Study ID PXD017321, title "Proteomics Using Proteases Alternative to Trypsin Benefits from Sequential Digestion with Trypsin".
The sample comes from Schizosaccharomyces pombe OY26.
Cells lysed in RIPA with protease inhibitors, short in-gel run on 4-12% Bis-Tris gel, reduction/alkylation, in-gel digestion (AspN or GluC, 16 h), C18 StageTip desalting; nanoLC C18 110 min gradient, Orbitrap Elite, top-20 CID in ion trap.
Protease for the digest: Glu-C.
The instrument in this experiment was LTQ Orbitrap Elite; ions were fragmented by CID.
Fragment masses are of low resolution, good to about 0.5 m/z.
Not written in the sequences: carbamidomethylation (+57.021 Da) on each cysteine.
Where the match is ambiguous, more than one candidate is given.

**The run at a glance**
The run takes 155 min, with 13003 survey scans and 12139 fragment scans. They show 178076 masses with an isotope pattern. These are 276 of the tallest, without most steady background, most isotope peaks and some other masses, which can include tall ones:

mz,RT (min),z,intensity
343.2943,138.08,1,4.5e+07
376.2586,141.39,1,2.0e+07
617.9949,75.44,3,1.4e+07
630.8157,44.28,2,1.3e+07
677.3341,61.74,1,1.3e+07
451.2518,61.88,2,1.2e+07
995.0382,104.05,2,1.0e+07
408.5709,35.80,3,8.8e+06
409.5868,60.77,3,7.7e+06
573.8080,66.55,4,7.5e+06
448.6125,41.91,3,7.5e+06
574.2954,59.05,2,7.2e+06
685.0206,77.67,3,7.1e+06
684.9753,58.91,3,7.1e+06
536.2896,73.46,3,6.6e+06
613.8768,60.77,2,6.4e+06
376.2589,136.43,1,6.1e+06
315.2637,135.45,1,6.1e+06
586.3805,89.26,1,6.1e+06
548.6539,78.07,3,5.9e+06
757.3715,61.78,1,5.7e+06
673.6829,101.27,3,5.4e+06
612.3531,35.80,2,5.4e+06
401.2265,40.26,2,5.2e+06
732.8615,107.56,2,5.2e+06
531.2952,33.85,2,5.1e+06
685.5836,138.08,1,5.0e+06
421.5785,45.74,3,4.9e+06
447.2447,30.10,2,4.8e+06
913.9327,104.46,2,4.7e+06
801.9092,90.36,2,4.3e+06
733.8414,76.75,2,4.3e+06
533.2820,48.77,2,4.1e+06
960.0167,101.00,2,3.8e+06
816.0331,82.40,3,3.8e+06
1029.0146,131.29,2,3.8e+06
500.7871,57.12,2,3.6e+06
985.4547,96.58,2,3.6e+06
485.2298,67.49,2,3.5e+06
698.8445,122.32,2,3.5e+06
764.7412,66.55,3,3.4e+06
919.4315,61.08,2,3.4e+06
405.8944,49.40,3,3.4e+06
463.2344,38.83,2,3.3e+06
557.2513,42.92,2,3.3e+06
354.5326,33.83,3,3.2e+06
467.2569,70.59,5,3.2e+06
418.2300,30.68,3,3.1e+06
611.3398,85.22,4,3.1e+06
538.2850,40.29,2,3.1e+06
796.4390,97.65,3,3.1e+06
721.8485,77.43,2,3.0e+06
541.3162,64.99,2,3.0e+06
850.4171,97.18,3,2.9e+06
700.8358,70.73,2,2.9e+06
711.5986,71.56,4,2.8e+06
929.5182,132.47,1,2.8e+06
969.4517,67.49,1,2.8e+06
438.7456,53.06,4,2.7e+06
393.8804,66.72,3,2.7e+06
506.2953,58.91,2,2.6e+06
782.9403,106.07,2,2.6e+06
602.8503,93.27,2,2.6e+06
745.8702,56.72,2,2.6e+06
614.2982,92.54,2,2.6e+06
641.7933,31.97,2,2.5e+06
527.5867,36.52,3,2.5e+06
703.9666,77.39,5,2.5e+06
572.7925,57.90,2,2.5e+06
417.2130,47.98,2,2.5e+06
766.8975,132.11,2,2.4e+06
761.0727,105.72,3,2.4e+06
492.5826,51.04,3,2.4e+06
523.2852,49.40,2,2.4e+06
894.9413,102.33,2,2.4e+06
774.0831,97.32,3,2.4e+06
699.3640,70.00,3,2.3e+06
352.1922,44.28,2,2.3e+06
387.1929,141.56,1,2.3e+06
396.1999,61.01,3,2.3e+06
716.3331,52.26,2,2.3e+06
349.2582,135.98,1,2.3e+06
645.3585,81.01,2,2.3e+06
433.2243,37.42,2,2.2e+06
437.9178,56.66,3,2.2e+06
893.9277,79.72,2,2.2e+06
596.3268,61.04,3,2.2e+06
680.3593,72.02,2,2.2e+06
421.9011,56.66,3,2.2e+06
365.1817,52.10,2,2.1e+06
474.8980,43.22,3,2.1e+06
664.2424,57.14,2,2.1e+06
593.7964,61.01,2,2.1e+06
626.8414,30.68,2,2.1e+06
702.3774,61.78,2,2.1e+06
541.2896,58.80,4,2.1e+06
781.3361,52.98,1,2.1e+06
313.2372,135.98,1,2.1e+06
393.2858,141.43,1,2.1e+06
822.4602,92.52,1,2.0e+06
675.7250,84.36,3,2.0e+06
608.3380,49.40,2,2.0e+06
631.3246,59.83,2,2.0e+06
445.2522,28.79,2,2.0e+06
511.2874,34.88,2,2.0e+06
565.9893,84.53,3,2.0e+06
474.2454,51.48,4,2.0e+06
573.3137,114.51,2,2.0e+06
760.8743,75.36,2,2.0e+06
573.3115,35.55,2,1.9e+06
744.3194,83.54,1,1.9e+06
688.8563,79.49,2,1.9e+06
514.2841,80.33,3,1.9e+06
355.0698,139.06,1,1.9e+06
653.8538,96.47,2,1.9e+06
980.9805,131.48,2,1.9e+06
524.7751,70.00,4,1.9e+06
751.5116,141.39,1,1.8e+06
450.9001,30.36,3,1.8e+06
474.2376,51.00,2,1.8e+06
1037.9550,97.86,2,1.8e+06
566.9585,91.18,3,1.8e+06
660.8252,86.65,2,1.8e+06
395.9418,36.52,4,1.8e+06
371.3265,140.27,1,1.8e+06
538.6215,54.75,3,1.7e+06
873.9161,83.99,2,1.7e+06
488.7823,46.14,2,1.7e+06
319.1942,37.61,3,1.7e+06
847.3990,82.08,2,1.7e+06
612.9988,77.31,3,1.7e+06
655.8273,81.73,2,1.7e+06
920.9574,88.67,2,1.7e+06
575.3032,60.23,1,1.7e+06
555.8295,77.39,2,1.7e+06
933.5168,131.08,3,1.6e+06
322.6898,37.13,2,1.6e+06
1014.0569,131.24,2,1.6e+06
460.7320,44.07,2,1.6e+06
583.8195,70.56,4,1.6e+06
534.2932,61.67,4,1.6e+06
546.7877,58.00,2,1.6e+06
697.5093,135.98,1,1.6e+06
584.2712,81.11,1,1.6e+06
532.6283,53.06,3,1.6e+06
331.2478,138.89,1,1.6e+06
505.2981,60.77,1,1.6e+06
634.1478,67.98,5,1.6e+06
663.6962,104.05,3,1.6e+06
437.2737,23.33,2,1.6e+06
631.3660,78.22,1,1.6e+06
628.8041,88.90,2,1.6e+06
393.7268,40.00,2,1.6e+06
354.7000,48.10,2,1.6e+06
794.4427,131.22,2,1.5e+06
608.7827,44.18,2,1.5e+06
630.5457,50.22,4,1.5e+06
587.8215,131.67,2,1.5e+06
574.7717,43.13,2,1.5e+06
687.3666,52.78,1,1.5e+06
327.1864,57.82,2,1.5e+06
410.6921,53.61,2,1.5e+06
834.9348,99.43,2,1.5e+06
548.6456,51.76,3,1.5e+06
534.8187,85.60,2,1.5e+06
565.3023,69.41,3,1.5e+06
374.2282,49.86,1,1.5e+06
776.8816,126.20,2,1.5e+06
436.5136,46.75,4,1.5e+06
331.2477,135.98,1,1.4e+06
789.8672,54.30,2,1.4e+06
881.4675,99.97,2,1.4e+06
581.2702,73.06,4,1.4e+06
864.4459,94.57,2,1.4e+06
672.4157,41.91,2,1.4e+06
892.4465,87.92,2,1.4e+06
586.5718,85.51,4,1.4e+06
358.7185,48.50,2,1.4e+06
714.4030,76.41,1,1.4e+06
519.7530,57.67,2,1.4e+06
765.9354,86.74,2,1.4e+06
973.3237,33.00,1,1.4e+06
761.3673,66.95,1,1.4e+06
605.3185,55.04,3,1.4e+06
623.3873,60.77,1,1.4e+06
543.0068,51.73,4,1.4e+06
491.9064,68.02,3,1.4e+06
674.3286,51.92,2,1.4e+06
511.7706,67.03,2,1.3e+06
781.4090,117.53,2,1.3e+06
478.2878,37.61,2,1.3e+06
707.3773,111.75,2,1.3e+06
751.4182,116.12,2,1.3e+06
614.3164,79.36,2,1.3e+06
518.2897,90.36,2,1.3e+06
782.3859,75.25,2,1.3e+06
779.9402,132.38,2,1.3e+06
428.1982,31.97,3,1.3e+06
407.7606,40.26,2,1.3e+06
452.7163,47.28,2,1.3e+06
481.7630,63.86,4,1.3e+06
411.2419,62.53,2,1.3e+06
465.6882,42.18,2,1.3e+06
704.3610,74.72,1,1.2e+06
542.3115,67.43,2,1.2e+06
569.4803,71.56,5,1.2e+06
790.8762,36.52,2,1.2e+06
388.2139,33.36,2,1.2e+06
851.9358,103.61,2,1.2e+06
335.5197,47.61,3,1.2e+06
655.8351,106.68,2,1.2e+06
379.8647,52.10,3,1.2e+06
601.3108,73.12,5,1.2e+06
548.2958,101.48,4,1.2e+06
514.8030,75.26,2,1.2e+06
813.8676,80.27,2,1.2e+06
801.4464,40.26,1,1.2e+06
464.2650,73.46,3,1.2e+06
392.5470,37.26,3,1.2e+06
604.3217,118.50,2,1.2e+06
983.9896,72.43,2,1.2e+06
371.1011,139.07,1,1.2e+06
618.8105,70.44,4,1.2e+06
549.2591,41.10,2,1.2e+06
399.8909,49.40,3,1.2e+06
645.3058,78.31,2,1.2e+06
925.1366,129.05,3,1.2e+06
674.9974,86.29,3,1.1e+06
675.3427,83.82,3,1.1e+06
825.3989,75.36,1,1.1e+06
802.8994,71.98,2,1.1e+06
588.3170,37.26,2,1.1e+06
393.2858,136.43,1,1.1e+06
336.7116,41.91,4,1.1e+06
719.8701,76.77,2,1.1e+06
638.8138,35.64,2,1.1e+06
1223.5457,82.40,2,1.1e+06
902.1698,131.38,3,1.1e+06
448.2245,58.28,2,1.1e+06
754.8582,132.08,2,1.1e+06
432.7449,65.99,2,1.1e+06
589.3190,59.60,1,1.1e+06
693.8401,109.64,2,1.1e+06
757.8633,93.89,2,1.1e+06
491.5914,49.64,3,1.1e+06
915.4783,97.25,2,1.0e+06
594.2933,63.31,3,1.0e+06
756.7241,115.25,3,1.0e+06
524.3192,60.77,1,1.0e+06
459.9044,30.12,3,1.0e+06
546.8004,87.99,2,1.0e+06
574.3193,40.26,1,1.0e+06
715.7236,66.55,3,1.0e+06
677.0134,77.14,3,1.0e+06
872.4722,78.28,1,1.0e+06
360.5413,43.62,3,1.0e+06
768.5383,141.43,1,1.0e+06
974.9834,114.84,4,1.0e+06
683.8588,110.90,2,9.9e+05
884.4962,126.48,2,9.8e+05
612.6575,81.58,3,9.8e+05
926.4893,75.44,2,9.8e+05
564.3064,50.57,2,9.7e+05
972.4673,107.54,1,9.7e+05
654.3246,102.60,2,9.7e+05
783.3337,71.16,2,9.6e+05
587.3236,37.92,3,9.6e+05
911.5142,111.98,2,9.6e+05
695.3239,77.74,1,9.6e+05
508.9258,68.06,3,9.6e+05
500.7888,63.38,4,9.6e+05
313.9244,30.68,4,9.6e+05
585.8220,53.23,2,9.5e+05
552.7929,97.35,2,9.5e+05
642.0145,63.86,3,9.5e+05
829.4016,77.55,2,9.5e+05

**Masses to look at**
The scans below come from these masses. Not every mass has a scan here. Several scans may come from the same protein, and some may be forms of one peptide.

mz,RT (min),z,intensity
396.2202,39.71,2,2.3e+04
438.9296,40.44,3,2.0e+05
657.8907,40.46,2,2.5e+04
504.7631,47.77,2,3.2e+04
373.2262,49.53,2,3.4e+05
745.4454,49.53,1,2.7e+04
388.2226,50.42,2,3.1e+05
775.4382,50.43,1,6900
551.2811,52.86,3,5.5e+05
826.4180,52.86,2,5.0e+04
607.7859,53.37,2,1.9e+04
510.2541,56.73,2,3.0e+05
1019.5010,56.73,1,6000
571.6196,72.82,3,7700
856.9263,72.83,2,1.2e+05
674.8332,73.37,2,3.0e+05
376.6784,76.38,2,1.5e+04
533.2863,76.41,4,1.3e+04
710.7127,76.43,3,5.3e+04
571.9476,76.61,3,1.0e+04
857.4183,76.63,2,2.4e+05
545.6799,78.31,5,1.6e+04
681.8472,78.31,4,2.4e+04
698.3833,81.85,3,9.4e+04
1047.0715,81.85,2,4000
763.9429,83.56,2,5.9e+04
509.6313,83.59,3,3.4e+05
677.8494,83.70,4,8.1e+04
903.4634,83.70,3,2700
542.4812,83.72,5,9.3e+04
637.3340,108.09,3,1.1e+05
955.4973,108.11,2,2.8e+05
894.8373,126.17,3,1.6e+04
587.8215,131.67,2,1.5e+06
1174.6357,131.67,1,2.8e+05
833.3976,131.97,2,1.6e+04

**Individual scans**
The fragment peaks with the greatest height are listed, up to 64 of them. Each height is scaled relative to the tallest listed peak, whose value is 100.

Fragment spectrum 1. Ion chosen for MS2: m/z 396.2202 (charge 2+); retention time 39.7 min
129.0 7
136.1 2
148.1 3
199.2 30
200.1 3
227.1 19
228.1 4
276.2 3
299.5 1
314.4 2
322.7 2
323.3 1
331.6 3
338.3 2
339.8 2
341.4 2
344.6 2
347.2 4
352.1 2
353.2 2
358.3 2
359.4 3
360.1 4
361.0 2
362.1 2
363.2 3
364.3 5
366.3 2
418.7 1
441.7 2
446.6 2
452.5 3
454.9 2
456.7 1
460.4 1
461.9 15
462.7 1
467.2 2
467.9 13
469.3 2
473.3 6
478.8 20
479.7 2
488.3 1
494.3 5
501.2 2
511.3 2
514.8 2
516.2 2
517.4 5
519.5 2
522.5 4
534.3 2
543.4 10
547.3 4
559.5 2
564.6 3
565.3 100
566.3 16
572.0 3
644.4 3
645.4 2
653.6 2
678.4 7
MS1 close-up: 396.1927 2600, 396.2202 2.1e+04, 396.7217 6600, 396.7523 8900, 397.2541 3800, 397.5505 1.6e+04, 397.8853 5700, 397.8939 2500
Fragment ions: 148.1 [y1 +E], 494.3 [y4 +KAM(+15.99)], 565.3 [y5 +A], 678.4 [y6 +L], 227.1 [b2 +LL], 644.4 [b6], 547.3 [y5-H2O], 199.2 [a2], 566.3 [y5 13C], 645.4 [b6 13C]
ID: LLAKAM(+15.99)E
ID confidence: near certain, 98%
Protein: Heat shock protein 60, mitochondrial (hsp60, Q09864)

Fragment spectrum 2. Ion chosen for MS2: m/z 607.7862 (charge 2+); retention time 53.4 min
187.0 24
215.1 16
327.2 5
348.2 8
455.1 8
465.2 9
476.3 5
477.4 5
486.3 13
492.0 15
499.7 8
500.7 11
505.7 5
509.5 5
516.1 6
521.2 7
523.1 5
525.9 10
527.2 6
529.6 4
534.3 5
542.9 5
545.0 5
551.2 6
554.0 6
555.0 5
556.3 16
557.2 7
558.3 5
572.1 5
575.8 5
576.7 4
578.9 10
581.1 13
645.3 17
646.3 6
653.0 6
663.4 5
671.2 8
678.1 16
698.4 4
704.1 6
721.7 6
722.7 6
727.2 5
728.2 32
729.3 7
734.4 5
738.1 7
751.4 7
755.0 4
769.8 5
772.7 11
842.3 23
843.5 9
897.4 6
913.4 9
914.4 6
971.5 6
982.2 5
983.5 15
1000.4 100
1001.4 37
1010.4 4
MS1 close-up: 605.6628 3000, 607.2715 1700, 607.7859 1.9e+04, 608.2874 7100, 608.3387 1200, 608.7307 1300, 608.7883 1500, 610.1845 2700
Fragment ions: 455.1 [y4], 556.3 [y5 +T], 671.2 [y6 +D], 728.2 [y7 +G], 842.3 [y8 +N], 913.4 [y9 +A], 1000.4 [y10 +S], 500.7 [y10^2], 215.1 [b2 +TI], 897.4 [b9], 1010.4 [b10 +I], 983.5 [y10-NH3], 527.2 [b6-NH3], 187.0 [a2 or y2-H2O], 729.3 [y7 13C], 843.5 [y8 13C], 914.4 [y9 13C], 1001.4 [y10 13C]
ID: TISANGDTHIGE
ID confidence: near certain, 99%
Protein: Heat shock protein 60, mitochondrial (hsp60, Q09864)

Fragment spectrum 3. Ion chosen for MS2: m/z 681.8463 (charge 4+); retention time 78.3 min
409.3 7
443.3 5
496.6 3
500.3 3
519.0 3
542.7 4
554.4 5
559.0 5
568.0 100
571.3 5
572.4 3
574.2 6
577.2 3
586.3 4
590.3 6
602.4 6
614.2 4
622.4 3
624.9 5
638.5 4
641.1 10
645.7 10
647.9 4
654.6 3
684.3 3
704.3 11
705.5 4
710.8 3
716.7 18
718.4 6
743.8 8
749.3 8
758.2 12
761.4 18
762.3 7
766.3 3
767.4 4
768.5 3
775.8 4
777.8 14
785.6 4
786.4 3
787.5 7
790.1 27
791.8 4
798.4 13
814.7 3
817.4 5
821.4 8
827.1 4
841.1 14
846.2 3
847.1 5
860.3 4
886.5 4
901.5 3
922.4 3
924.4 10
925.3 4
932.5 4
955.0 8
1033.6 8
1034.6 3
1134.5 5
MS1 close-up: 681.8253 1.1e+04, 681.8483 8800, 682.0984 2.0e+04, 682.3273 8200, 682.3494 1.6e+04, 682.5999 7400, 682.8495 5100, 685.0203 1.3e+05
Fragment ions: 590.3 [y5], 718.4 [y6 +K], 817.4 [y7 +V], 932.5 [y8 +D], 1033.6 [y9 +T], 777.8 [y13^2], 798.4 [y20^3], 841.1 [y21^3 +K], 716.7 [b12^2], 790.1 [b13^2 +F], 1034.6 [y9 13C]
ID: GM(+15.99)KFDRGYISPYFITDVKSQKVE
ID confidence: near certain, 99%
Protein: Heat shock protein 60, mitochondrial (hsp60, Q09864)

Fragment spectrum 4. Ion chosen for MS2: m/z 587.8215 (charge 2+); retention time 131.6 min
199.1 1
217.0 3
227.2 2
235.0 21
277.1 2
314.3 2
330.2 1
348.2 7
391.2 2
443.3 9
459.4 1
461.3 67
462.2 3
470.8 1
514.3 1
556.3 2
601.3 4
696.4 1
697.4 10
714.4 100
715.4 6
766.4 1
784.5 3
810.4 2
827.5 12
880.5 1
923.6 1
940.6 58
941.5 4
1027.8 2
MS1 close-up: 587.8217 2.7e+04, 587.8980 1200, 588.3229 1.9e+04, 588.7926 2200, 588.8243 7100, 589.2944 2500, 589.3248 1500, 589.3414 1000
Fragment ions: 235.0 [y2 +SE], 348.2 [y3 +L], 461.3 [y4 +L], 784.5 [y7 +PLI], 277.1 [b2 +FE], 391.2 [b3 +N], 601.3 [b5 +PL], 714.4 [b6 +I], 827.5 [b7 +L], 940.6 [b8 +L], 217.0 [y2-H2O], 443.3 [y4-H2O], 556.3 [y5-H2O], 766.4 [y7-H2O], 696.4 [b6-H2O], 697.4 [b6-NH3], 810.4 [b7-NH3], 462.2 [y4 13C], 715.4 [b6 13C], 941.5 [b8 13C]
ID: FENPLILLSE
ID confidence: near certain, 99%
Protein: Heat shock protein 60, mitochondrial (hsp60, Q09864)

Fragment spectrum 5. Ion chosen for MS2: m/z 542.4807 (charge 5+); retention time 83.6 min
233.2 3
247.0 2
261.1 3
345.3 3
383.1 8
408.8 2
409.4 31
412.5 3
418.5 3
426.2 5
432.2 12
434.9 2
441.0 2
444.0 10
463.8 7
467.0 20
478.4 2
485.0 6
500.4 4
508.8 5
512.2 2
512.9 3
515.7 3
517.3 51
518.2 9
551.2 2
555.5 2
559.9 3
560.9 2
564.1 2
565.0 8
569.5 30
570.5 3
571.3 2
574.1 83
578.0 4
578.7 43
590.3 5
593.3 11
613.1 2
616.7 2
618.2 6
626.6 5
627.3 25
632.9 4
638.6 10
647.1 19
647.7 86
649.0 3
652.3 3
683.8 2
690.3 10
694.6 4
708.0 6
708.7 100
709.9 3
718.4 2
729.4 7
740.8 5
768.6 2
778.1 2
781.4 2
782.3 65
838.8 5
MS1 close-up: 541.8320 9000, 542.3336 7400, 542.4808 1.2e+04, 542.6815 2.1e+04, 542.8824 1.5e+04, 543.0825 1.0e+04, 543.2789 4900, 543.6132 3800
Against scan 3, the neutral mass is about 15.99 Da lighter. Shared peaks include scan 3's y5. Moved by the same mass, divided by the ion's charge: that scan's b12^2 to 708.7, b13^2 to 782.3.
Fragment ions: 247.0 [y2 +VE], 590.3 [y5 +SQK], 409.4 [y7^2 +VK], 517.3 [y9^2 +TD], 574.1 [y10^2 +I], 647.7 [y11^2 +F], 432.2 [y11^3], 578.7 [b10^2], 708.7 [b12^2 +PY], 782.3 [b13^2 +F], 593.3 [b15^3 +IT], 638.6 [y11-H2O^2]
ID: GMKFDRGYISPYFITDVKSQKVE
ID confidence: near certain, 99%
Protein: Heat shock protein 60, mitochondrial (hsp60, Q09864)

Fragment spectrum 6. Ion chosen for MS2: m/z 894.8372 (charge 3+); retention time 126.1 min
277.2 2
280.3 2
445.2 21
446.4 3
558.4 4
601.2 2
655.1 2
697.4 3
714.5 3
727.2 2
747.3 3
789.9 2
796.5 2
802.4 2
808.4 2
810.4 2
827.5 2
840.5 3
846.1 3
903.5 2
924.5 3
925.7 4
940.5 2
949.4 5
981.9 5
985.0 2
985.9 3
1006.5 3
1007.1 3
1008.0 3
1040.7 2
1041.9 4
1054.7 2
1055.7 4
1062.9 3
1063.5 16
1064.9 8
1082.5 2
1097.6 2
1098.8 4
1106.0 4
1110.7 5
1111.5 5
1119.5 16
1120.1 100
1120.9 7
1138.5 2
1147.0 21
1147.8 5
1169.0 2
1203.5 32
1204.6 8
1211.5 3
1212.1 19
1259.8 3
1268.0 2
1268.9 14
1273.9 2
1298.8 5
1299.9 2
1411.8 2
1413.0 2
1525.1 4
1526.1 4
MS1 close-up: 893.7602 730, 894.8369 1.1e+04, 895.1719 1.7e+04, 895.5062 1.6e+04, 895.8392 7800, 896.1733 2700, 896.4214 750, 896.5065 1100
Relative to scan 4, this peptide measures about 1507.86 Da heavier. The peaks in common include that scan's b6, b7 and b8.
Fragment ions: 445.2 [y4], 558.4 [y5 +L], 1041.9 [y19^2], 1147.0 [y21^2 +PL], 1203.5 [y22^2 +N], 714.5 [b6], 827.5 [b7 +L], 940.5 [b8 +L], 1006.5 [b18^2], 1063.5 [b19^2 +I], 1120.1 [b20^2 +L], 1212.1 [b22^2 +PS], 697.4 [b6-NH3], 810.4 [b7-NH3], 1110.7 [b20-H2O^2]
ID: FENPLILLSEKKVSAVQDILPSLE
ID confidence: near certain, 99%
Protein: Heat shock protein 60, mitochondrial (hsp60, Q09864)

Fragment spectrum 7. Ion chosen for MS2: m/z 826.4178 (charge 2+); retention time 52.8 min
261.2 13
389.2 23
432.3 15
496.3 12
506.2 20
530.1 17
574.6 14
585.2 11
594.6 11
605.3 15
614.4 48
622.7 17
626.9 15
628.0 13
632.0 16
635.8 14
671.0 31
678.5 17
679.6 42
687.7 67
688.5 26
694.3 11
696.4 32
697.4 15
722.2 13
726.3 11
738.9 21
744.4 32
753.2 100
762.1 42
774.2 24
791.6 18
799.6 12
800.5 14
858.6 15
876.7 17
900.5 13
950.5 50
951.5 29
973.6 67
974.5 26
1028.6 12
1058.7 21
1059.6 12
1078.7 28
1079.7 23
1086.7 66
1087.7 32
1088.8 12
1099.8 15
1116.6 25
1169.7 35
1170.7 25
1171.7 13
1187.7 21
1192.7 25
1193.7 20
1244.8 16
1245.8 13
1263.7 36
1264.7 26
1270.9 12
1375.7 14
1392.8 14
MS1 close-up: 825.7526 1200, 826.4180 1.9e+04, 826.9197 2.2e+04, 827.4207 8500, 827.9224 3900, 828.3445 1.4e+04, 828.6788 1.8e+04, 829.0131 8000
Fragment ions: 679.6 [y6], 950.5 [y8 +RD], 1078.7 [y9 +K], 1192.7 [y10 +N], 1263.7 [y11 +A], 696.4 [y12^2 +Q], 261.2 [b2 +FL], 389.2 [b3 +Q], 574.6 [b5 +AN], 858.6 [b7 +KR], 973.6 [b8 +D], 1086.7 [b9 +I], 1187.7 [b10 +T], 594.6 [b10^2], 1375.7 [b12 +TS], 1169.7 [b10-H2O], 432.3 [a4], 753.2 [y13^2 or b13^2], 951.5 [y8 13C], 974.5 [b8 13C], 1079.7 [y9 13C], 1087.7 [b9 13C], 1170.7 [b10-H2O 13C], 1193.7 [y10 13C], 1264.7 [y11 13C]
ID: FLQANKRDITTSEE
ID confidence: near certain, 99%
Protein: Heat shock protein 60, mitochondrial (hsp60, Q09864)

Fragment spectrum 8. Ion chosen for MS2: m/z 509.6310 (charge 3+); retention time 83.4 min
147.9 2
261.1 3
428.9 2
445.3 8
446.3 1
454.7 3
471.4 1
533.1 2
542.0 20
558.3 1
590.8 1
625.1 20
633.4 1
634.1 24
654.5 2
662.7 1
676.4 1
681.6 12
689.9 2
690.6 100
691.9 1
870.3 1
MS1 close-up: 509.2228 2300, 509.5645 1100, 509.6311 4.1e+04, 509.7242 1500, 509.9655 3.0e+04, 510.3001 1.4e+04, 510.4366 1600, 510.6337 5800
Compared with scan 6, the neutral mass is about 1155.62 Da lighter. Shared peaks include that scan's y4. Moved by the same mass, divided by the ion's charge: scan 6's b20^2 to 542.0 (b10^2 here), b22^2 to 634.1 (b12^2 here).
Fragment ions: 147.9 [y1 +E], 261.1 [y2 +L], 445.3 [y4 +PS], 542.0 [b10^2], 634.1 [b12^2 +PS], 690.6 [b13^2 +L], 625.1 [b12-H2O^2], 681.6 [b13-H2O^2], 454.7 [b13-H2O^3], 446.3 [y4 13C]
ID: KKVSAVQDILPSLE
ID confidence: very likely, 90%
Protein: Heat shock protein 60, mitochondrial (hsp60, Q09864)

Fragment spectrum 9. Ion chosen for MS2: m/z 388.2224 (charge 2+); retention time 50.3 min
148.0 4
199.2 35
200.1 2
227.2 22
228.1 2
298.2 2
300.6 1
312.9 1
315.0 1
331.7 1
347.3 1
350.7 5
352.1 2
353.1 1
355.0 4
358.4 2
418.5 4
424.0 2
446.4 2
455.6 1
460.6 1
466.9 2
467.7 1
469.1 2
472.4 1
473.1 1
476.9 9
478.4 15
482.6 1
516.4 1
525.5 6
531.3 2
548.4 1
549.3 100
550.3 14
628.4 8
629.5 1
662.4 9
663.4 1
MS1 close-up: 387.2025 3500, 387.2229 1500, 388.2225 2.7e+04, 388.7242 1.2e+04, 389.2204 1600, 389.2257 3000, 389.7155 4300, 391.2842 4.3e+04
Against scan 1, this peptide measures about 16.00 Da lighter. Shared peaks include scan 1's b2 and y1. Shifted by that mass: scan 1's b6 to 628.4, y4 to 478.4, y5 to 549.3, y6 to 662.4.
Fragment ions: 148.0 [y1 +E], 478.4 [y4 +KAM], 549.3 [y5 +A], 662.4 [y6 +L], 227.2 [b2 +LL], 628.4 [b6], 199.2 [a2], 550.3 [y5 13C], 629.5 [b6 13C], 663.4 [y6 13C]
ID: LLAKAME
ID confidence: very likely, 95%
Protein: Heat shock protein 60, mitochondrial (hsp60, Q09864)

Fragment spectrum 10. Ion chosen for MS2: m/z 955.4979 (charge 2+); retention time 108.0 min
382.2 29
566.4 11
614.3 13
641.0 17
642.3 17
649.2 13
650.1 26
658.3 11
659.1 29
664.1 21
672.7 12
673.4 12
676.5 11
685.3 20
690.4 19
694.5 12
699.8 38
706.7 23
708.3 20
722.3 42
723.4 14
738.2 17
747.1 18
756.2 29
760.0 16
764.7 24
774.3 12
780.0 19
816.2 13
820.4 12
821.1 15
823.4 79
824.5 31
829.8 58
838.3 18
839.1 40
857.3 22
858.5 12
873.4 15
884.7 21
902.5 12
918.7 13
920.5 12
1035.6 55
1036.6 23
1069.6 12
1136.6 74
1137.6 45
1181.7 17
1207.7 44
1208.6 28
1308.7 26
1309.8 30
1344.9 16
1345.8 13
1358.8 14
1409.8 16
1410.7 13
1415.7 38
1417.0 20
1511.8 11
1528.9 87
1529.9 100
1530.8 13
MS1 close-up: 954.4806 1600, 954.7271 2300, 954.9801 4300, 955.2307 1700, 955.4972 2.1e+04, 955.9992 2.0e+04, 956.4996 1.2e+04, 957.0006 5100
Fragment ions: 566.4 [y5], 722.3 [y6 +R], 823.4 [y7 +T], 1035.6 [y9 +VL], 1136.6 [y10 +T], 1207.7 [y11 +A], 1308.7 [y12 +T], 1409.8 [y13 +T], 774.3 [b9], 1344.9 [b14], 1415.7 [b15 +A], 1528.9 [b16 +I], 685.3 [b8-H2O], 857.3 [b10-H2O], 1069.6 [b12-H2O], 1511.8 [b16-NH3], 382.2 [y3 or b5-H2O], 723.4 [y6 13C], 824.5 [y7 13C], 858.5 [b10-H2O 13C], 1036.6 [y9 13C], 1137.6 [y10 13C], 1208.6 [y11 13C], 1345.8 [b14 13C], 1410.7 [y13 13C], 1529.9 [b16 13C]
ID: VAGDGTTTATVLTRAIFSE
ID confidence: near certain, 99%
Protein: Heat shock protein 60, mitochondrial (hsp60, Q09864)

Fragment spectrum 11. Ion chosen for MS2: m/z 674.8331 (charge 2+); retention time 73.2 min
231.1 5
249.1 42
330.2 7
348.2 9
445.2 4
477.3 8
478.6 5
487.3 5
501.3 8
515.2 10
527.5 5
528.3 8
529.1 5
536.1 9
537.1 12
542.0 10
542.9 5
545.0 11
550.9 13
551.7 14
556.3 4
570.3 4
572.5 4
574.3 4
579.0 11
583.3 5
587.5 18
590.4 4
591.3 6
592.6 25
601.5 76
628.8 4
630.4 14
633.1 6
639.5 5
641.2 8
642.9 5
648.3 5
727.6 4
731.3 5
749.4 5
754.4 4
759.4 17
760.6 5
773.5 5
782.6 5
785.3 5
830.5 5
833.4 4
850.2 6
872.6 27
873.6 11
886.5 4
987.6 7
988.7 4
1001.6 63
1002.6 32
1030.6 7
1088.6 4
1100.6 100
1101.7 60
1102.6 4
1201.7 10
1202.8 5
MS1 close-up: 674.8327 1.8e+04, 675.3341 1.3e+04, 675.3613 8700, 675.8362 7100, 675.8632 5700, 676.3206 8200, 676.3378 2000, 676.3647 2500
Fragment ions: 249.1 [y2 +TE], 348.2 [y3 +V], 477.3 [y4 +E], 590.4 [y5 +L], 515.2 [b5], 630.4 [b6 +D], 759.4 [b7 +E], 872.6 [b8 +L], 1001.6 [b9 +E], 501.3 [b9^2], 1100.6 [b10 +V], 550.9 [b10^2], 1201.7 [b11 +T], 601.5 [b11^2], 231.1 [y2-H2O], 330.2 [y3-H2O], 487.3 [a5], 760.6 [b7 13C], 873.6 [b8 13C], 1002.6 [b9 13C], 1101.7 [b10 13C], 1202.8 [b11 13C]
ID: GRTISDELEVTE
ID confidence: near certain, 99%
Protein: Heat shock protein 60, mitochondrial (hsp60, Q09864)

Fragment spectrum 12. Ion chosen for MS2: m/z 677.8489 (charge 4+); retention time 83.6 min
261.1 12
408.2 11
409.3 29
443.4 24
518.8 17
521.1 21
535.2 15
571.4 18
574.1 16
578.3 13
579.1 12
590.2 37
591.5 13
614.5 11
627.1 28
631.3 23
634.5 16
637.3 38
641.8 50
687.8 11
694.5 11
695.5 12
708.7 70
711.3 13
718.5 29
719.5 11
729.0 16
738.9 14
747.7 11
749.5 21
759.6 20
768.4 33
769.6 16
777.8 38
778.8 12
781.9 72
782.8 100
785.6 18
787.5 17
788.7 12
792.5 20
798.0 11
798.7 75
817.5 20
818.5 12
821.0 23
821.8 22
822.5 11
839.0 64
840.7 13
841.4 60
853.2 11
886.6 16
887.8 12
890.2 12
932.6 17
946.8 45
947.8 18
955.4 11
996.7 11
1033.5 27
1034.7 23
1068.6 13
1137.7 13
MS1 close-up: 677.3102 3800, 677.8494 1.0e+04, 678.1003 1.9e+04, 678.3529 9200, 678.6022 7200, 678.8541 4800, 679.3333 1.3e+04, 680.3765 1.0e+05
The same neutral mass as scan 5, in a different charge state and at about the same time. The peaks in common include that scan's b10^2, b12^2, b13^2, y5 and y7^2.
Fragment ions: 590.2 [y5], 718.5 [y6 +K], 817.5 [y7 +V], 409.3 [y7^2], 932.6 [y8 +D], 1033.5 [y9 +T], 729.0 [y12^2 +YFI], 777.8 [y13^2 +P], 518.8 [y13^3], 821.0 [y14^2 +S], 792.5 [b7], 955.4 [b8 +Y], 1068.6 [b9 +I], 578.3 [b10^2 +S], 627.1 [b11^2 +P], 708.7 [b12^2 +Y], 781.9 [b13^2 +F], 946.8 [b16^2 +ITD], 719.5 [y6 13C], 818.5 [y7 13C]
ID: GMKFDRGYISPYFITDVKSQKVE
ID confidence: near certain, 99%
Protein: Heat shock protein 60, mitochondrial (hsp60, Q09864)

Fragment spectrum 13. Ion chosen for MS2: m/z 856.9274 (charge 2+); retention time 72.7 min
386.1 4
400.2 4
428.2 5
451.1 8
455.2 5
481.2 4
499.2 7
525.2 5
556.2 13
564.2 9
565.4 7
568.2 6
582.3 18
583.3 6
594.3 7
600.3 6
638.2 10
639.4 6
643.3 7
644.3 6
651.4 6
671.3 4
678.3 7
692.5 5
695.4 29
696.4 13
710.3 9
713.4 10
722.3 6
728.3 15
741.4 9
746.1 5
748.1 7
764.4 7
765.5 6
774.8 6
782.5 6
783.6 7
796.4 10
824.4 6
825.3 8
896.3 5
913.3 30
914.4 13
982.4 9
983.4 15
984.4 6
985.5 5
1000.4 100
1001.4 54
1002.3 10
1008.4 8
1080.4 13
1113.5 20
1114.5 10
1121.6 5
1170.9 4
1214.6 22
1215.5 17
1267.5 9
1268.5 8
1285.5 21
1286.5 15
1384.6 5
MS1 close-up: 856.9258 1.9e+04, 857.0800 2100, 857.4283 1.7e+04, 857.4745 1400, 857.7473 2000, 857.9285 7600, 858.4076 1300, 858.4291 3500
Against scan 2, this peptide measures about 498.28 Da heavier. The peaks in common include that scan's y4, y5, y6, y7, y9 and y10. Shifted by that mass: that scan's b2 to 713.4 (b7 here).
Fragment ions: 455.2 [y4], 556.2 [y5 +T], 671.3 [y6 +D], 728.3 [y7 +G], 913.3 [y9 +AN], 1000.4 [y10 +S], 1113.5 [y11 +I], 1214.6 [y12 +T], 1285.5 [y13 +A], 643.3 [y13^2], 1384.6 [y14 +V], 428.2 [b4], 499.2 [b5 +A], 600.3 [b6 +T], 713.4 [b7 +I], 985.5 [b10 +SAN], 710.3 [y7-H2O], 824.4 [y8-H2O], 825.3 [y8-NH3], 896.3 [y9-NH3], 982.4 [y10-H2O], 983.4 [y10-NH3], 1267.5 [y13-H2O], 481.2 [b5-H2O], 582.3 [b6-H2O], 695.4 [b7-H2O], 782.5 [b8-H2O], 400.2 [a4], 914.4 [y9 13C], 984.4 [y10-NH3 13C], 1001.4 [y10 13C], 1114.5 [y11 13C], 1215.5 [y12 13C], 1286.5 [y13 13C]
ID: ISQVATISANGDTHIGE
ID confidence: near certain, 99%
Protein: Heat shock protein 60, mitochondrial (hsp60, Q09864)

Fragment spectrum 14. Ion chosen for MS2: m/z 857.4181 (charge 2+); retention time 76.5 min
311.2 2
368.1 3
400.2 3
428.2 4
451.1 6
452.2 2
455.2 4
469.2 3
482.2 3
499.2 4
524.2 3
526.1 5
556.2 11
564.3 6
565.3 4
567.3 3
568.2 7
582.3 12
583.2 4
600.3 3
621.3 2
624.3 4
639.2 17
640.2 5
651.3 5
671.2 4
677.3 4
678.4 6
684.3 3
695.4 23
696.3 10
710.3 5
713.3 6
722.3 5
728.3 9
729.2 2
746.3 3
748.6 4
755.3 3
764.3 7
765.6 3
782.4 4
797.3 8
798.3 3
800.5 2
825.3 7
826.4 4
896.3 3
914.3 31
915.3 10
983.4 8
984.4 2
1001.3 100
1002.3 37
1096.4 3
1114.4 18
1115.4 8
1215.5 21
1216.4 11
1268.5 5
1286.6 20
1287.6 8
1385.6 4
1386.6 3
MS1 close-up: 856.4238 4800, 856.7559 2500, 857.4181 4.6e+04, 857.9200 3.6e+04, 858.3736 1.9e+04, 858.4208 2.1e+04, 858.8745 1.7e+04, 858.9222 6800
Against scan 13, the neutral mass is about 0.98 Da heavier. Recurring here: that scan's b4, b5, b6, b7, y4, y5, y6 and y7.
Fragment ions: 455.2 [y4], 556.2 [y5 +T], 671.2 [y6 +D], 728.3 [y7 +G], 914.3 [y9 +AN(+0.98)], 1001.3 [y10 +S], 1114.4 [y11 +I], 1215.5 [y12 +T], 1286.6 [y13 +A], 1385.6 [y14 +V], 428.2 [b4], 499.2 [b5 +A], 600.3 [b6 +T], 713.3 [b7 +I], 800.5 [b8 +S], 710.3 [y7-H2O], 825.3 [y8-H2O], 896.3 [y9-H2O], 983.4 [y10-H2O], 1096.4 [y11-H2O], 1268.5 [y13-H2O], 311.2 [b3-H2O], 482.2 [b5-NH3], 582.3 [b6-H2O], 695.4 [b7-H2O], 782.4 [b8-H2O], 400.2 [a4], 729.2 [y7 13C], 826.4 [y8-H2O 13C], 915.3 [y9 13C], 1002.3 [y10 13C], 1115.4 [y11 13C], 1216.4 [y12 13C], 1287.6 [y13 13C], 1386.6 [y14 13C]
ID: ISQVATISAN(+0.98)GDTHIGE
ID confidence: very likely, 95%
Protein: Heat shock protein 60, mitochondrial (hsp60, Q09864)

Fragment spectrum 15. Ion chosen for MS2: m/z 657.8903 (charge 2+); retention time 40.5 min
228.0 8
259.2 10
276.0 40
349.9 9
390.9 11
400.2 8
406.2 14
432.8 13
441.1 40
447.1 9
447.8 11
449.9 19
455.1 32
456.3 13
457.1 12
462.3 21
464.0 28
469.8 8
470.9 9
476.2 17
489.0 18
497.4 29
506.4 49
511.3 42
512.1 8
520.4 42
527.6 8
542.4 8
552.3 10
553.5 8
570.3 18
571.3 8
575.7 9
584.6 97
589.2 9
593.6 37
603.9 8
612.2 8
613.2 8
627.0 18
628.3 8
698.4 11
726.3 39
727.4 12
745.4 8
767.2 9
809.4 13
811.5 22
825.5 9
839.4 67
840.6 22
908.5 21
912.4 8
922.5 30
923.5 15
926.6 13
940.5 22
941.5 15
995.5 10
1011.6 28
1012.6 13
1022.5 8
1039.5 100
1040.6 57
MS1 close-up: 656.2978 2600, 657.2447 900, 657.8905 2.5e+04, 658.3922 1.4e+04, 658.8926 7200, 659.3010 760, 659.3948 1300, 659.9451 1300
Fragment ions: 276.0 [y2 +KE], 476.2 [y4 +TV], 589.2 [y5 +I], 745.4 [y7 +GV], 441.1 [b4], 570.3 [b5 +E], 726.3 [b7 +GV], 839.4 [b8 +I], 940.5 [b9 +T], 470.9 [b9^2], 1039.5 [b10 +V], 520.4 [b10^2], 584.6 [b11^2 +K], 552.3 [b5-H2O], 922.5 [b9-H2O], 1022.5 [b10-NH3], 228.0 [a2], 542.4 [a5], 698.4 [a7], 912.4 [a9], 1011.6 [a10], 727.4 [b7 13C], 840.6 [b8 13C], 923.5 [b9-H2O 13C], 941.5 [b9 13C], 1040.6 [b10 13C]
ID: RVGKEGVITVKE
ID confidence: near certain, 99%
Protein: Heat shock protein 60, mitochondrial (hsp60, Q09864)

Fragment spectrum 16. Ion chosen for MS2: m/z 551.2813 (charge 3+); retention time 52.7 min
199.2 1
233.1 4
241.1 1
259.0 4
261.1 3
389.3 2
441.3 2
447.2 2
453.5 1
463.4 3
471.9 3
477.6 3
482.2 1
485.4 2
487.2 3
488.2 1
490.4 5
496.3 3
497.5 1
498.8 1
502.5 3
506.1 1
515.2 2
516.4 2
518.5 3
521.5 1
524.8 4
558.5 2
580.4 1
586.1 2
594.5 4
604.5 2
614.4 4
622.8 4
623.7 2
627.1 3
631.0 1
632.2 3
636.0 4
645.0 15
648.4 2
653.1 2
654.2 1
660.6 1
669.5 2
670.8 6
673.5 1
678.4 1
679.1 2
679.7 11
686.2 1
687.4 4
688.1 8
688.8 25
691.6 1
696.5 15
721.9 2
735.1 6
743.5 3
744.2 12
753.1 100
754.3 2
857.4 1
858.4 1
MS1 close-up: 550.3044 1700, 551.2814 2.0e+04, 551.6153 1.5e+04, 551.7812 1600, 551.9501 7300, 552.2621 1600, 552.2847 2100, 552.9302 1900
Same neutral mass as scan 7, in a different charge state and at about the same time. Recurring here: scan 7's b2, b10^2 and y12^2.
Fragment ions: 632.2 [y11^2], 696.5 [y12^2 +Q], 261.1 [b2 +FL], 594.5 [b10^2], 645.0 [b11^2 +T], 688.8 [b12^2 +S], 259.0 [y2-H2O], 447.2 [y4-H2O], 233.1 [a2], 744.2 [b13-H2O^2 or y13-H2O^2], 753.1 [y13^2 or b13^2]
ID: FLQANKRDITTSEE
ID confidence: near certain, 99%
Protein: Heat shock protein 60, mitochondrial (hsp60, Q09864)

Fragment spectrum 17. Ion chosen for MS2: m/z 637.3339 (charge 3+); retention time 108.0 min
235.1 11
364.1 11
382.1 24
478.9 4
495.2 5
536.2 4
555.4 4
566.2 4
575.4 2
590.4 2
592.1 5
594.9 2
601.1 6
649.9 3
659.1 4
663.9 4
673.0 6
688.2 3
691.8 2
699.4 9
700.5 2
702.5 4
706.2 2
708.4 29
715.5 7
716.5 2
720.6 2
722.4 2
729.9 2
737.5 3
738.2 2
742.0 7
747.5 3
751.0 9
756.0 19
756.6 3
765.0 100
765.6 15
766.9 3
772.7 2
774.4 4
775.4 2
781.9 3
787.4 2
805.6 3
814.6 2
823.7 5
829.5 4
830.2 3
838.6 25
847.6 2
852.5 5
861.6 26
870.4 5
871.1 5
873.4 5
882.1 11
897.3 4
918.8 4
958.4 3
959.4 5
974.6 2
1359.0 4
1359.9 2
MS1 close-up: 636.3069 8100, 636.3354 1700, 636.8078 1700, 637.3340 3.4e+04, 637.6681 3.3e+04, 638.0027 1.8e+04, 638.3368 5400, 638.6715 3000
The same neutral mass as scan 10, in a different charge state and at about the same time. The peaks in common include that scan's b9, y5 and y6.
Fragment ions: 235.1 [y2 +SE], 382.1 [y3 +F], 495.2 [y4 +I], 566.2 [y5 +A], 722.4 [y6 +R], 870.4 [y17^2], 774.4 [b9], 974.6 [b11 +TV], 594.9 [b13^2 +LT], 673.0 [b14^2 +R], 708.4 [b15^2 +A], 765.0 [b16^2 +I], 838.6 [b17^2 +F], 882.1 [b18^2 +S], 364.1 [y3-H2O], 861.6 [y17-H2O^2], 699.4 [b15-H2O^2], 756.0 [y14^2 or b16-H2O^2], 775.4 [b9 13C]
ID: VAGDGTTTATVLTRAIFSE
ID confidence: near certain, 99%
Protein: Heat shock protein 60, mitochondrial (hsp60, Q09864)

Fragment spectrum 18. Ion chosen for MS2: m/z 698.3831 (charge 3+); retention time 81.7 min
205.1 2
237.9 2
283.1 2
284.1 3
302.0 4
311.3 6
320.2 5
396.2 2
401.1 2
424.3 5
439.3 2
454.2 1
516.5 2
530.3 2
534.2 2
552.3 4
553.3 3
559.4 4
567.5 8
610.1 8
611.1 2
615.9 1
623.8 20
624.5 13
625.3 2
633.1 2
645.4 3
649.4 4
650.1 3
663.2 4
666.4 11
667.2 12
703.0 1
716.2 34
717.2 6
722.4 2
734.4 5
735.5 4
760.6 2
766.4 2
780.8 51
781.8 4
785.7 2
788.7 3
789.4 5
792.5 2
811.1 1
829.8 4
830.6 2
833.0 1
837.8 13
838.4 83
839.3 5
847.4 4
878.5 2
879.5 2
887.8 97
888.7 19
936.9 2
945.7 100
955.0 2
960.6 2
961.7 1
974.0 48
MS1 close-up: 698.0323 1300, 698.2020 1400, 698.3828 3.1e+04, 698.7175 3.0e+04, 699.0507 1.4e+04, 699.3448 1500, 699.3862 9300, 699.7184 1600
Fragment ions: 320.2 [y3 +DGE], 663.2 [y6 +EDV], 734.4 [y7 +A], 847.4 [y8 +I], 960.6 [y9 +I], 955.0 [y17^2], 567.5 [b10^2], 623.8 [b11^2 +I], 716.2 [b13^2 +IA], 780.8 [b14^2 +E], 838.4 [b15^2 +D], 887.8 [b16^2 +V], 974.0 [b18^2 +DG], 961.7 [y9 13C]
ID: LAAQQRRPLVIIAEDVDGE
ID confidence: near certain, 99%
Protein: Heat shock protein 60, mitochondrial (hsp60, Q09864)

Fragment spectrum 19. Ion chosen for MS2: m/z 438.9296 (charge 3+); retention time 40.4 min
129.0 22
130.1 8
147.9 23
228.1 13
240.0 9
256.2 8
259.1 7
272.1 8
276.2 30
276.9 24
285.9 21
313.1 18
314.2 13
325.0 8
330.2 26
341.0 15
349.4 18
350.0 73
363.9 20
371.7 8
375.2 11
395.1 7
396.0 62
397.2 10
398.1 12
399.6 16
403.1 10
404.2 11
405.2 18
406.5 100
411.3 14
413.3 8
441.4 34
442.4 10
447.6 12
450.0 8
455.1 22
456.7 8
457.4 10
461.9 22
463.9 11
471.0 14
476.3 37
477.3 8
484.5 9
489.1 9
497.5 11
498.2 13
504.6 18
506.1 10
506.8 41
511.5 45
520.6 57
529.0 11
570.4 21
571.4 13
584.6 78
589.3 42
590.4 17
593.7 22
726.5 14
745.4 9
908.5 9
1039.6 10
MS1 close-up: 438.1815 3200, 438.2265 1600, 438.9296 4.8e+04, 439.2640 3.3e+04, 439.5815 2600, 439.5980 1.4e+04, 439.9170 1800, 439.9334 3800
The same neutral mass as scan 15, at another charge and at about the same time. The peaks in common include that scan's b9^2, b10, b10^2, b11^2, y2, y4, y5 and y7.
Fragment ions: 276.2 [y2 +KE], 375.2 [y3 +V], 476.3 [y4 +T], 589.3 [y5 +I], 745.4 [y7 +GV], 256.2 [b2 +RV], 313.1 [b3 +G], 441.4 [b4 +K], 570.4 [b5 +E], 285.9 [b5^2], 726.5 [b7 +GV], 363.9 [b7^2], 471.0 [b9^2 +IT], 1039.6 [b10 +V], 520.6 [b10^2], 584.6 [b11^2 +K], 259.1 [y2-NH3], 411.3 [b8-H2O^2], 461.9 [b9-H2O^2], 511.5 [b10-H2O^2], 228.1 [a2], 413.3 [a4], 442.4 [b4 13C], 477.3 [y4 13C], 590.4 [y5 13C]
ID: RVGKEGVITVKE
ID confidence: near certain, 99%
Protein: Heat shock protein 60, mitochondrial (hsp60, Q09864)

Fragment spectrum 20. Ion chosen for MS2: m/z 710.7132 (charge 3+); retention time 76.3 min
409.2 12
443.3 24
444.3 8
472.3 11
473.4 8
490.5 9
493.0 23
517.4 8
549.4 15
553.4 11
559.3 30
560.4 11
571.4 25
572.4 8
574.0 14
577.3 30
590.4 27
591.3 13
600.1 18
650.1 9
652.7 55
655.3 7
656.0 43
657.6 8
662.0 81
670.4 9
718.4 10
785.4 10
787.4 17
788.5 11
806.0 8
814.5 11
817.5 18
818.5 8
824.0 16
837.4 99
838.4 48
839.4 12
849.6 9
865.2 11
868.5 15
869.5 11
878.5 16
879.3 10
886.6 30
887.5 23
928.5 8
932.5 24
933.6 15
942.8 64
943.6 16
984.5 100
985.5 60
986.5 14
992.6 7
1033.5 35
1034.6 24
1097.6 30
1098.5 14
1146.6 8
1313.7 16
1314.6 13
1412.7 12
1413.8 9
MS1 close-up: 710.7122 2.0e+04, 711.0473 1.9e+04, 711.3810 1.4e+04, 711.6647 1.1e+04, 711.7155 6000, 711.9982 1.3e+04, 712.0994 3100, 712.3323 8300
Compared with scan 12, this peptide measures about 578.25 Da lighter. Recurring here: scan 12's y5, y6, y7, y8 and y9. Shifted by that mass, divided by the ion's charge: scan 12's b13^2 to 493.0 (b8^2 here), b16^2 to 657.6 (b11^2 here).
Fragment ions: 590.4 [y5], 718.4 [y6 +K], 817.5 [y7 +V], 932.5 [y8 +D], 1033.5 [y9 +T], 517.4 [y9^2], 1146.6 [y10 +I], 574.0 [y10^2], 577.3 [b5], 837.4 [b7 +PY], 984.5 [b8 +F], 493.0 [b8^2], 1097.6 [b9 +I], 549.4 [b9^2], 600.1 [b10^2 +T], 1313.7 [b11 +D], 657.6 [b11^2], 1412.7 [b12 +V], 814.5 [b14^2 +KS], 878.5 [b15^2 +Q], 942.8 [b16^2 +K], 662.0 [b17^3 +V], 868.5 [y15-H2O^2], 472.3 [b4-H2O], 559.3 [b5-H2O], 560.4 [b5-H2O 13C], 591.3 [y5 13C], 818.5 [y7 13C], 838.4 [b7 13C], 933.6 [y8 13C], 985.5 [b8 13C], 1034.6 [y9 13C], 1098.5 [b9 13C], 1314.6 [b11 13C], 1413.8 [b12 13C]
ID: RGYISPYFITDVKSQKVE
ID confidence: near certain, 99%
Protein: Heat shock protein 60, mitochondrial (hsp60, Q09864)

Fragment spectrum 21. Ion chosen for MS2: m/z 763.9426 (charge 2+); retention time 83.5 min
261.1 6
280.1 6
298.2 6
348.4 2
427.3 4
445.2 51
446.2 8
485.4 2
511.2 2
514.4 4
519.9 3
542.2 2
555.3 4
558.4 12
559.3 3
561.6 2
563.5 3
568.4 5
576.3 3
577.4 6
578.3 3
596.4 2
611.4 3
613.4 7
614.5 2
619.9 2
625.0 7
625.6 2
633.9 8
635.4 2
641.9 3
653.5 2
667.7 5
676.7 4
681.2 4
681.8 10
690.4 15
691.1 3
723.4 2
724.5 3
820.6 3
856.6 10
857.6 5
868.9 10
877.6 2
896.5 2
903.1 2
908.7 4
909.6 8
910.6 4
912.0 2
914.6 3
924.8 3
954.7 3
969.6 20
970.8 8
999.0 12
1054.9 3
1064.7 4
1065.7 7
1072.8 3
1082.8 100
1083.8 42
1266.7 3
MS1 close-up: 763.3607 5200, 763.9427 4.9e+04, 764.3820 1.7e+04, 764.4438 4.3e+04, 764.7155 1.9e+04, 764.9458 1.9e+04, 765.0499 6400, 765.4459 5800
The same neutral mass as scan 8, at another charge and at about the same time. The peaks in common include scan 8's b12^2, b13^2, y2 and y4.
Fragment ions: 261.1 [y2 +LE], 445.2 [y4 +PS], 558.4 [y5 +L], 914.6 [y8 +QDI], 514.4 [b5], 613.4 [b6 +V], 856.6 [b8 +QD], 969.6 [b9 +I], 1082.8 [b10 +L], 1266.7 [b12 +PS], 633.9 [b12^2], 690.4 [b13^2 +L], 427.3 [y4-H2O], 653.5 [y6-H2O], 896.5 [y8-H2O], 596.4 [b6-NH3], 723.4 [b7-H2O], 724.5 [b7-NH3], 1064.7 [b10-H2O], 1065.7 [b10-NH3], 446.2 [y4 13C], 559.3 [y5 13C], 614.5 [b6 13C], 857.6 [b8 13C], 1083.8 [b10 13C]
ID: KKVSAVQDILPSLE
ID confidence: near certain, 99%
Protein: Heat shock protein 60, mitochondrial (hsp60, Q09864)

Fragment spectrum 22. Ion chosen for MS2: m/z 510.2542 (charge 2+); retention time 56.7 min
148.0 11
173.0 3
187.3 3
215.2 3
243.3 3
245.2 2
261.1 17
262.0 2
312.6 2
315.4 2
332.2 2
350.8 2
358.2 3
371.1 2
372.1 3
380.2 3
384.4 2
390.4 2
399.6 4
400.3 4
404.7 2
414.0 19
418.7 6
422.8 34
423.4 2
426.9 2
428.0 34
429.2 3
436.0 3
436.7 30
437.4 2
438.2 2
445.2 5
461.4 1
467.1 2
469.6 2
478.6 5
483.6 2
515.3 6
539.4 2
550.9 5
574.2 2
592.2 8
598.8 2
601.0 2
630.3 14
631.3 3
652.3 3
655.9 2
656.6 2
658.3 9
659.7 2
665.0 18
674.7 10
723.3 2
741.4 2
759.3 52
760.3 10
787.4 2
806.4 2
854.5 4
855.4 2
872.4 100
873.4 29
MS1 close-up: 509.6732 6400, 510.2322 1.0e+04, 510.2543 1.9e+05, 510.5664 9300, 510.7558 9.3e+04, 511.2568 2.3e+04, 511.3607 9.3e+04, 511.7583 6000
Relative to scan 11, the neutral mass is about 329.16 Da lighter. Shared peaks include that scan's b5, b6, b7 and b8. Shifted by that mass, divided by the ion's charge: that scan's b11^2 to 436.7 (b8^2 here), y4 to 148.0 (y1 here), y5 to 261.1 (y2 here).
Fragment ions: 148.0 [y1 +E], 261.1 [y2 +L], 592.2 [y5 +SDE], 515.3 [b5], 630.3 [b6 +D], 759.3 [b7 +E], 872.4 [b8 +L], 436.7 [b8^2], 372.1 [y3-H2O], 854.5 [b8-H2O], 631.3 [b6 13C], 760.3 [b7 13C], 873.4 [b8 13C]
ID: GRTISDELE
ID confidence: near certain, 99%
Protein: Heat shock protein 60, mitochondrial (hsp60, Q09864)

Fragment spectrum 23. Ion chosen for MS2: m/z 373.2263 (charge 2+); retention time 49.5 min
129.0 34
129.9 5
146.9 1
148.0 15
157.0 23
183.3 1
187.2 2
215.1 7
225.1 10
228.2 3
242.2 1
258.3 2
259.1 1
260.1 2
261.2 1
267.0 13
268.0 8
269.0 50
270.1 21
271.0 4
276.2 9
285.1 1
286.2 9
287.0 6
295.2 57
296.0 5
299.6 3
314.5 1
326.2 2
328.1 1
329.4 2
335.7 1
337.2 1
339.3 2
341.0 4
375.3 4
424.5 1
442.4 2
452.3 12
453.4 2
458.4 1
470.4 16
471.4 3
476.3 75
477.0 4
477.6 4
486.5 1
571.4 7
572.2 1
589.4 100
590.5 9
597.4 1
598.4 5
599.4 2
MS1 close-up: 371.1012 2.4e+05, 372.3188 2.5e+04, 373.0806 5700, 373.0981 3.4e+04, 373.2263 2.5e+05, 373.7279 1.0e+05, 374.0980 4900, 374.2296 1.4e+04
Relative to scan 15, this peptide measures about 569.33 Da lighter. Recurring here: scan 15's y2, y4 and y5. Shifted by that mass: that scan's b7 to 157.0 (b2 here), b10 to 470.4 (b5 here).
Fragment ions: 148.0 [y1 +E], 276.2 [y2 +K], 375.3 [y3 +V], 476.3 [y4 +T], 589.4 [y5 +I], 295.2 [y5^2], 157.0 [b2 +GV], 470.4 [b5 +ITV], 598.4 [b6 +K], 571.4 [y5-H2O], 286.2 [y5-H2O^2], 452.3 [b5-H2O], 129.0 [a2], 442.4 [a5], 453.4 [b5-H2O 13C], 471.4 [b5 13C], 572.2 [y5-H2O 13C], 590.5 [y5 13C], 599.4 [b6 13C]
ID: GVITVKE
ID confidence: near certain, 99%
Protein: Heat shock protein 60, mitochondrial (hsp60, Q09864)

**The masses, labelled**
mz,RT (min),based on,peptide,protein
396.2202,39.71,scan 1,LLAKAM(+15.99)E,hsp60
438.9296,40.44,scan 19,RVGKEGVITVKE,hsp60
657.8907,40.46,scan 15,RVGKEGVITVKE,hsp60
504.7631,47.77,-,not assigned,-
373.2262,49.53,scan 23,GVITVKE,hsp60
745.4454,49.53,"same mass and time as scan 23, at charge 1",GVITVKE,hsp60
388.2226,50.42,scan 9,LLAKAME,hsp60
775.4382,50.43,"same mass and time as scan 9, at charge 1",LLAKAME,hsp60
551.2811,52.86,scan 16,FLQANKRDITTSEE,hsp60
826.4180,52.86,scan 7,FLQANKRDITTSEE,hsp60
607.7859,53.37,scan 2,TISANGDTHIGE,hsp60
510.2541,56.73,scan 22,GRTISDELE,hsp60
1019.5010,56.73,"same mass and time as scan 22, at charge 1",GRTISDELE,hsp60
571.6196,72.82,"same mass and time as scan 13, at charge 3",ISQVATISANGDTHIGE,hsp60
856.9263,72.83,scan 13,ISQVATISANGDTHIGE,hsp60
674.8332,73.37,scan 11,GRTISDELEVTE,hsp60
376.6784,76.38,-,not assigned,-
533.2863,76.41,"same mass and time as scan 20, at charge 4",RGYISPYFITDVKSQKVE,hsp60
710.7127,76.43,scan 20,RGYISPYFITDVKSQKVE,hsp60
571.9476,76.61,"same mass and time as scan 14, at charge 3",ISQVATISAN(+0.98)GDTHIGE,hsp60
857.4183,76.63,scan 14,ISQVATISAN(+0.98)GDTHIGE,hsp60
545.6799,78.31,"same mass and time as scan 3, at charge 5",GM(+15.99)KFDRGYISPYFITDVKSQKVE,hsp60
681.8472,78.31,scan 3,GM(+15.99)KFDRGYISPYFITDVKSQKVE,hsp60
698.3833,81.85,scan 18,LAAQQRRPLVIIAEDVDGE,hsp60
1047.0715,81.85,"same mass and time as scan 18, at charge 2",LAAQQRRPLVIIAEDVDGE,hsp60
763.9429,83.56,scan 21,KKVSAVQDILPSLE,hsp60
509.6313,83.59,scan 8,KKVSAVQDILPSLE,hsp60
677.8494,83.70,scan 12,GMKFDRGYISPYFITDVKSQKVE,hsp60
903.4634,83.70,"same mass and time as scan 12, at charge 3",GMKFDRGYISPYFITDVKSQKVE,hsp60
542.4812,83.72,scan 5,GMKFDRGYISPYFITDVKSQKVE,hsp60
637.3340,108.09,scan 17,VAGDGTTTATVLTRAIFSE,hsp60
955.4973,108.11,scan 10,VAGDGTTTATVLTRAIFSE,hsp60
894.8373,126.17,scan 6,FENPLILLSEKKVSAVQDILPSLE,hsp60
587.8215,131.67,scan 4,FENPLILLSE,hsp60
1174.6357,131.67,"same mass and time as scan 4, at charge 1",FENPLILLSE,hsp60
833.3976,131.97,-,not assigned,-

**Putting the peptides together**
- Scans 1, 2, 3, 4, 5, 6, 7, 8, 9, 10, 11, 12, 13, 14, 15, 16, 17, 18, 19, 20, 21, 22 and 23: 15 peptides of Heat shock protein 60, mitochondrial (hsp60, Q09864). These scans cover residues 115-133 and 161-288 of its 582 residues.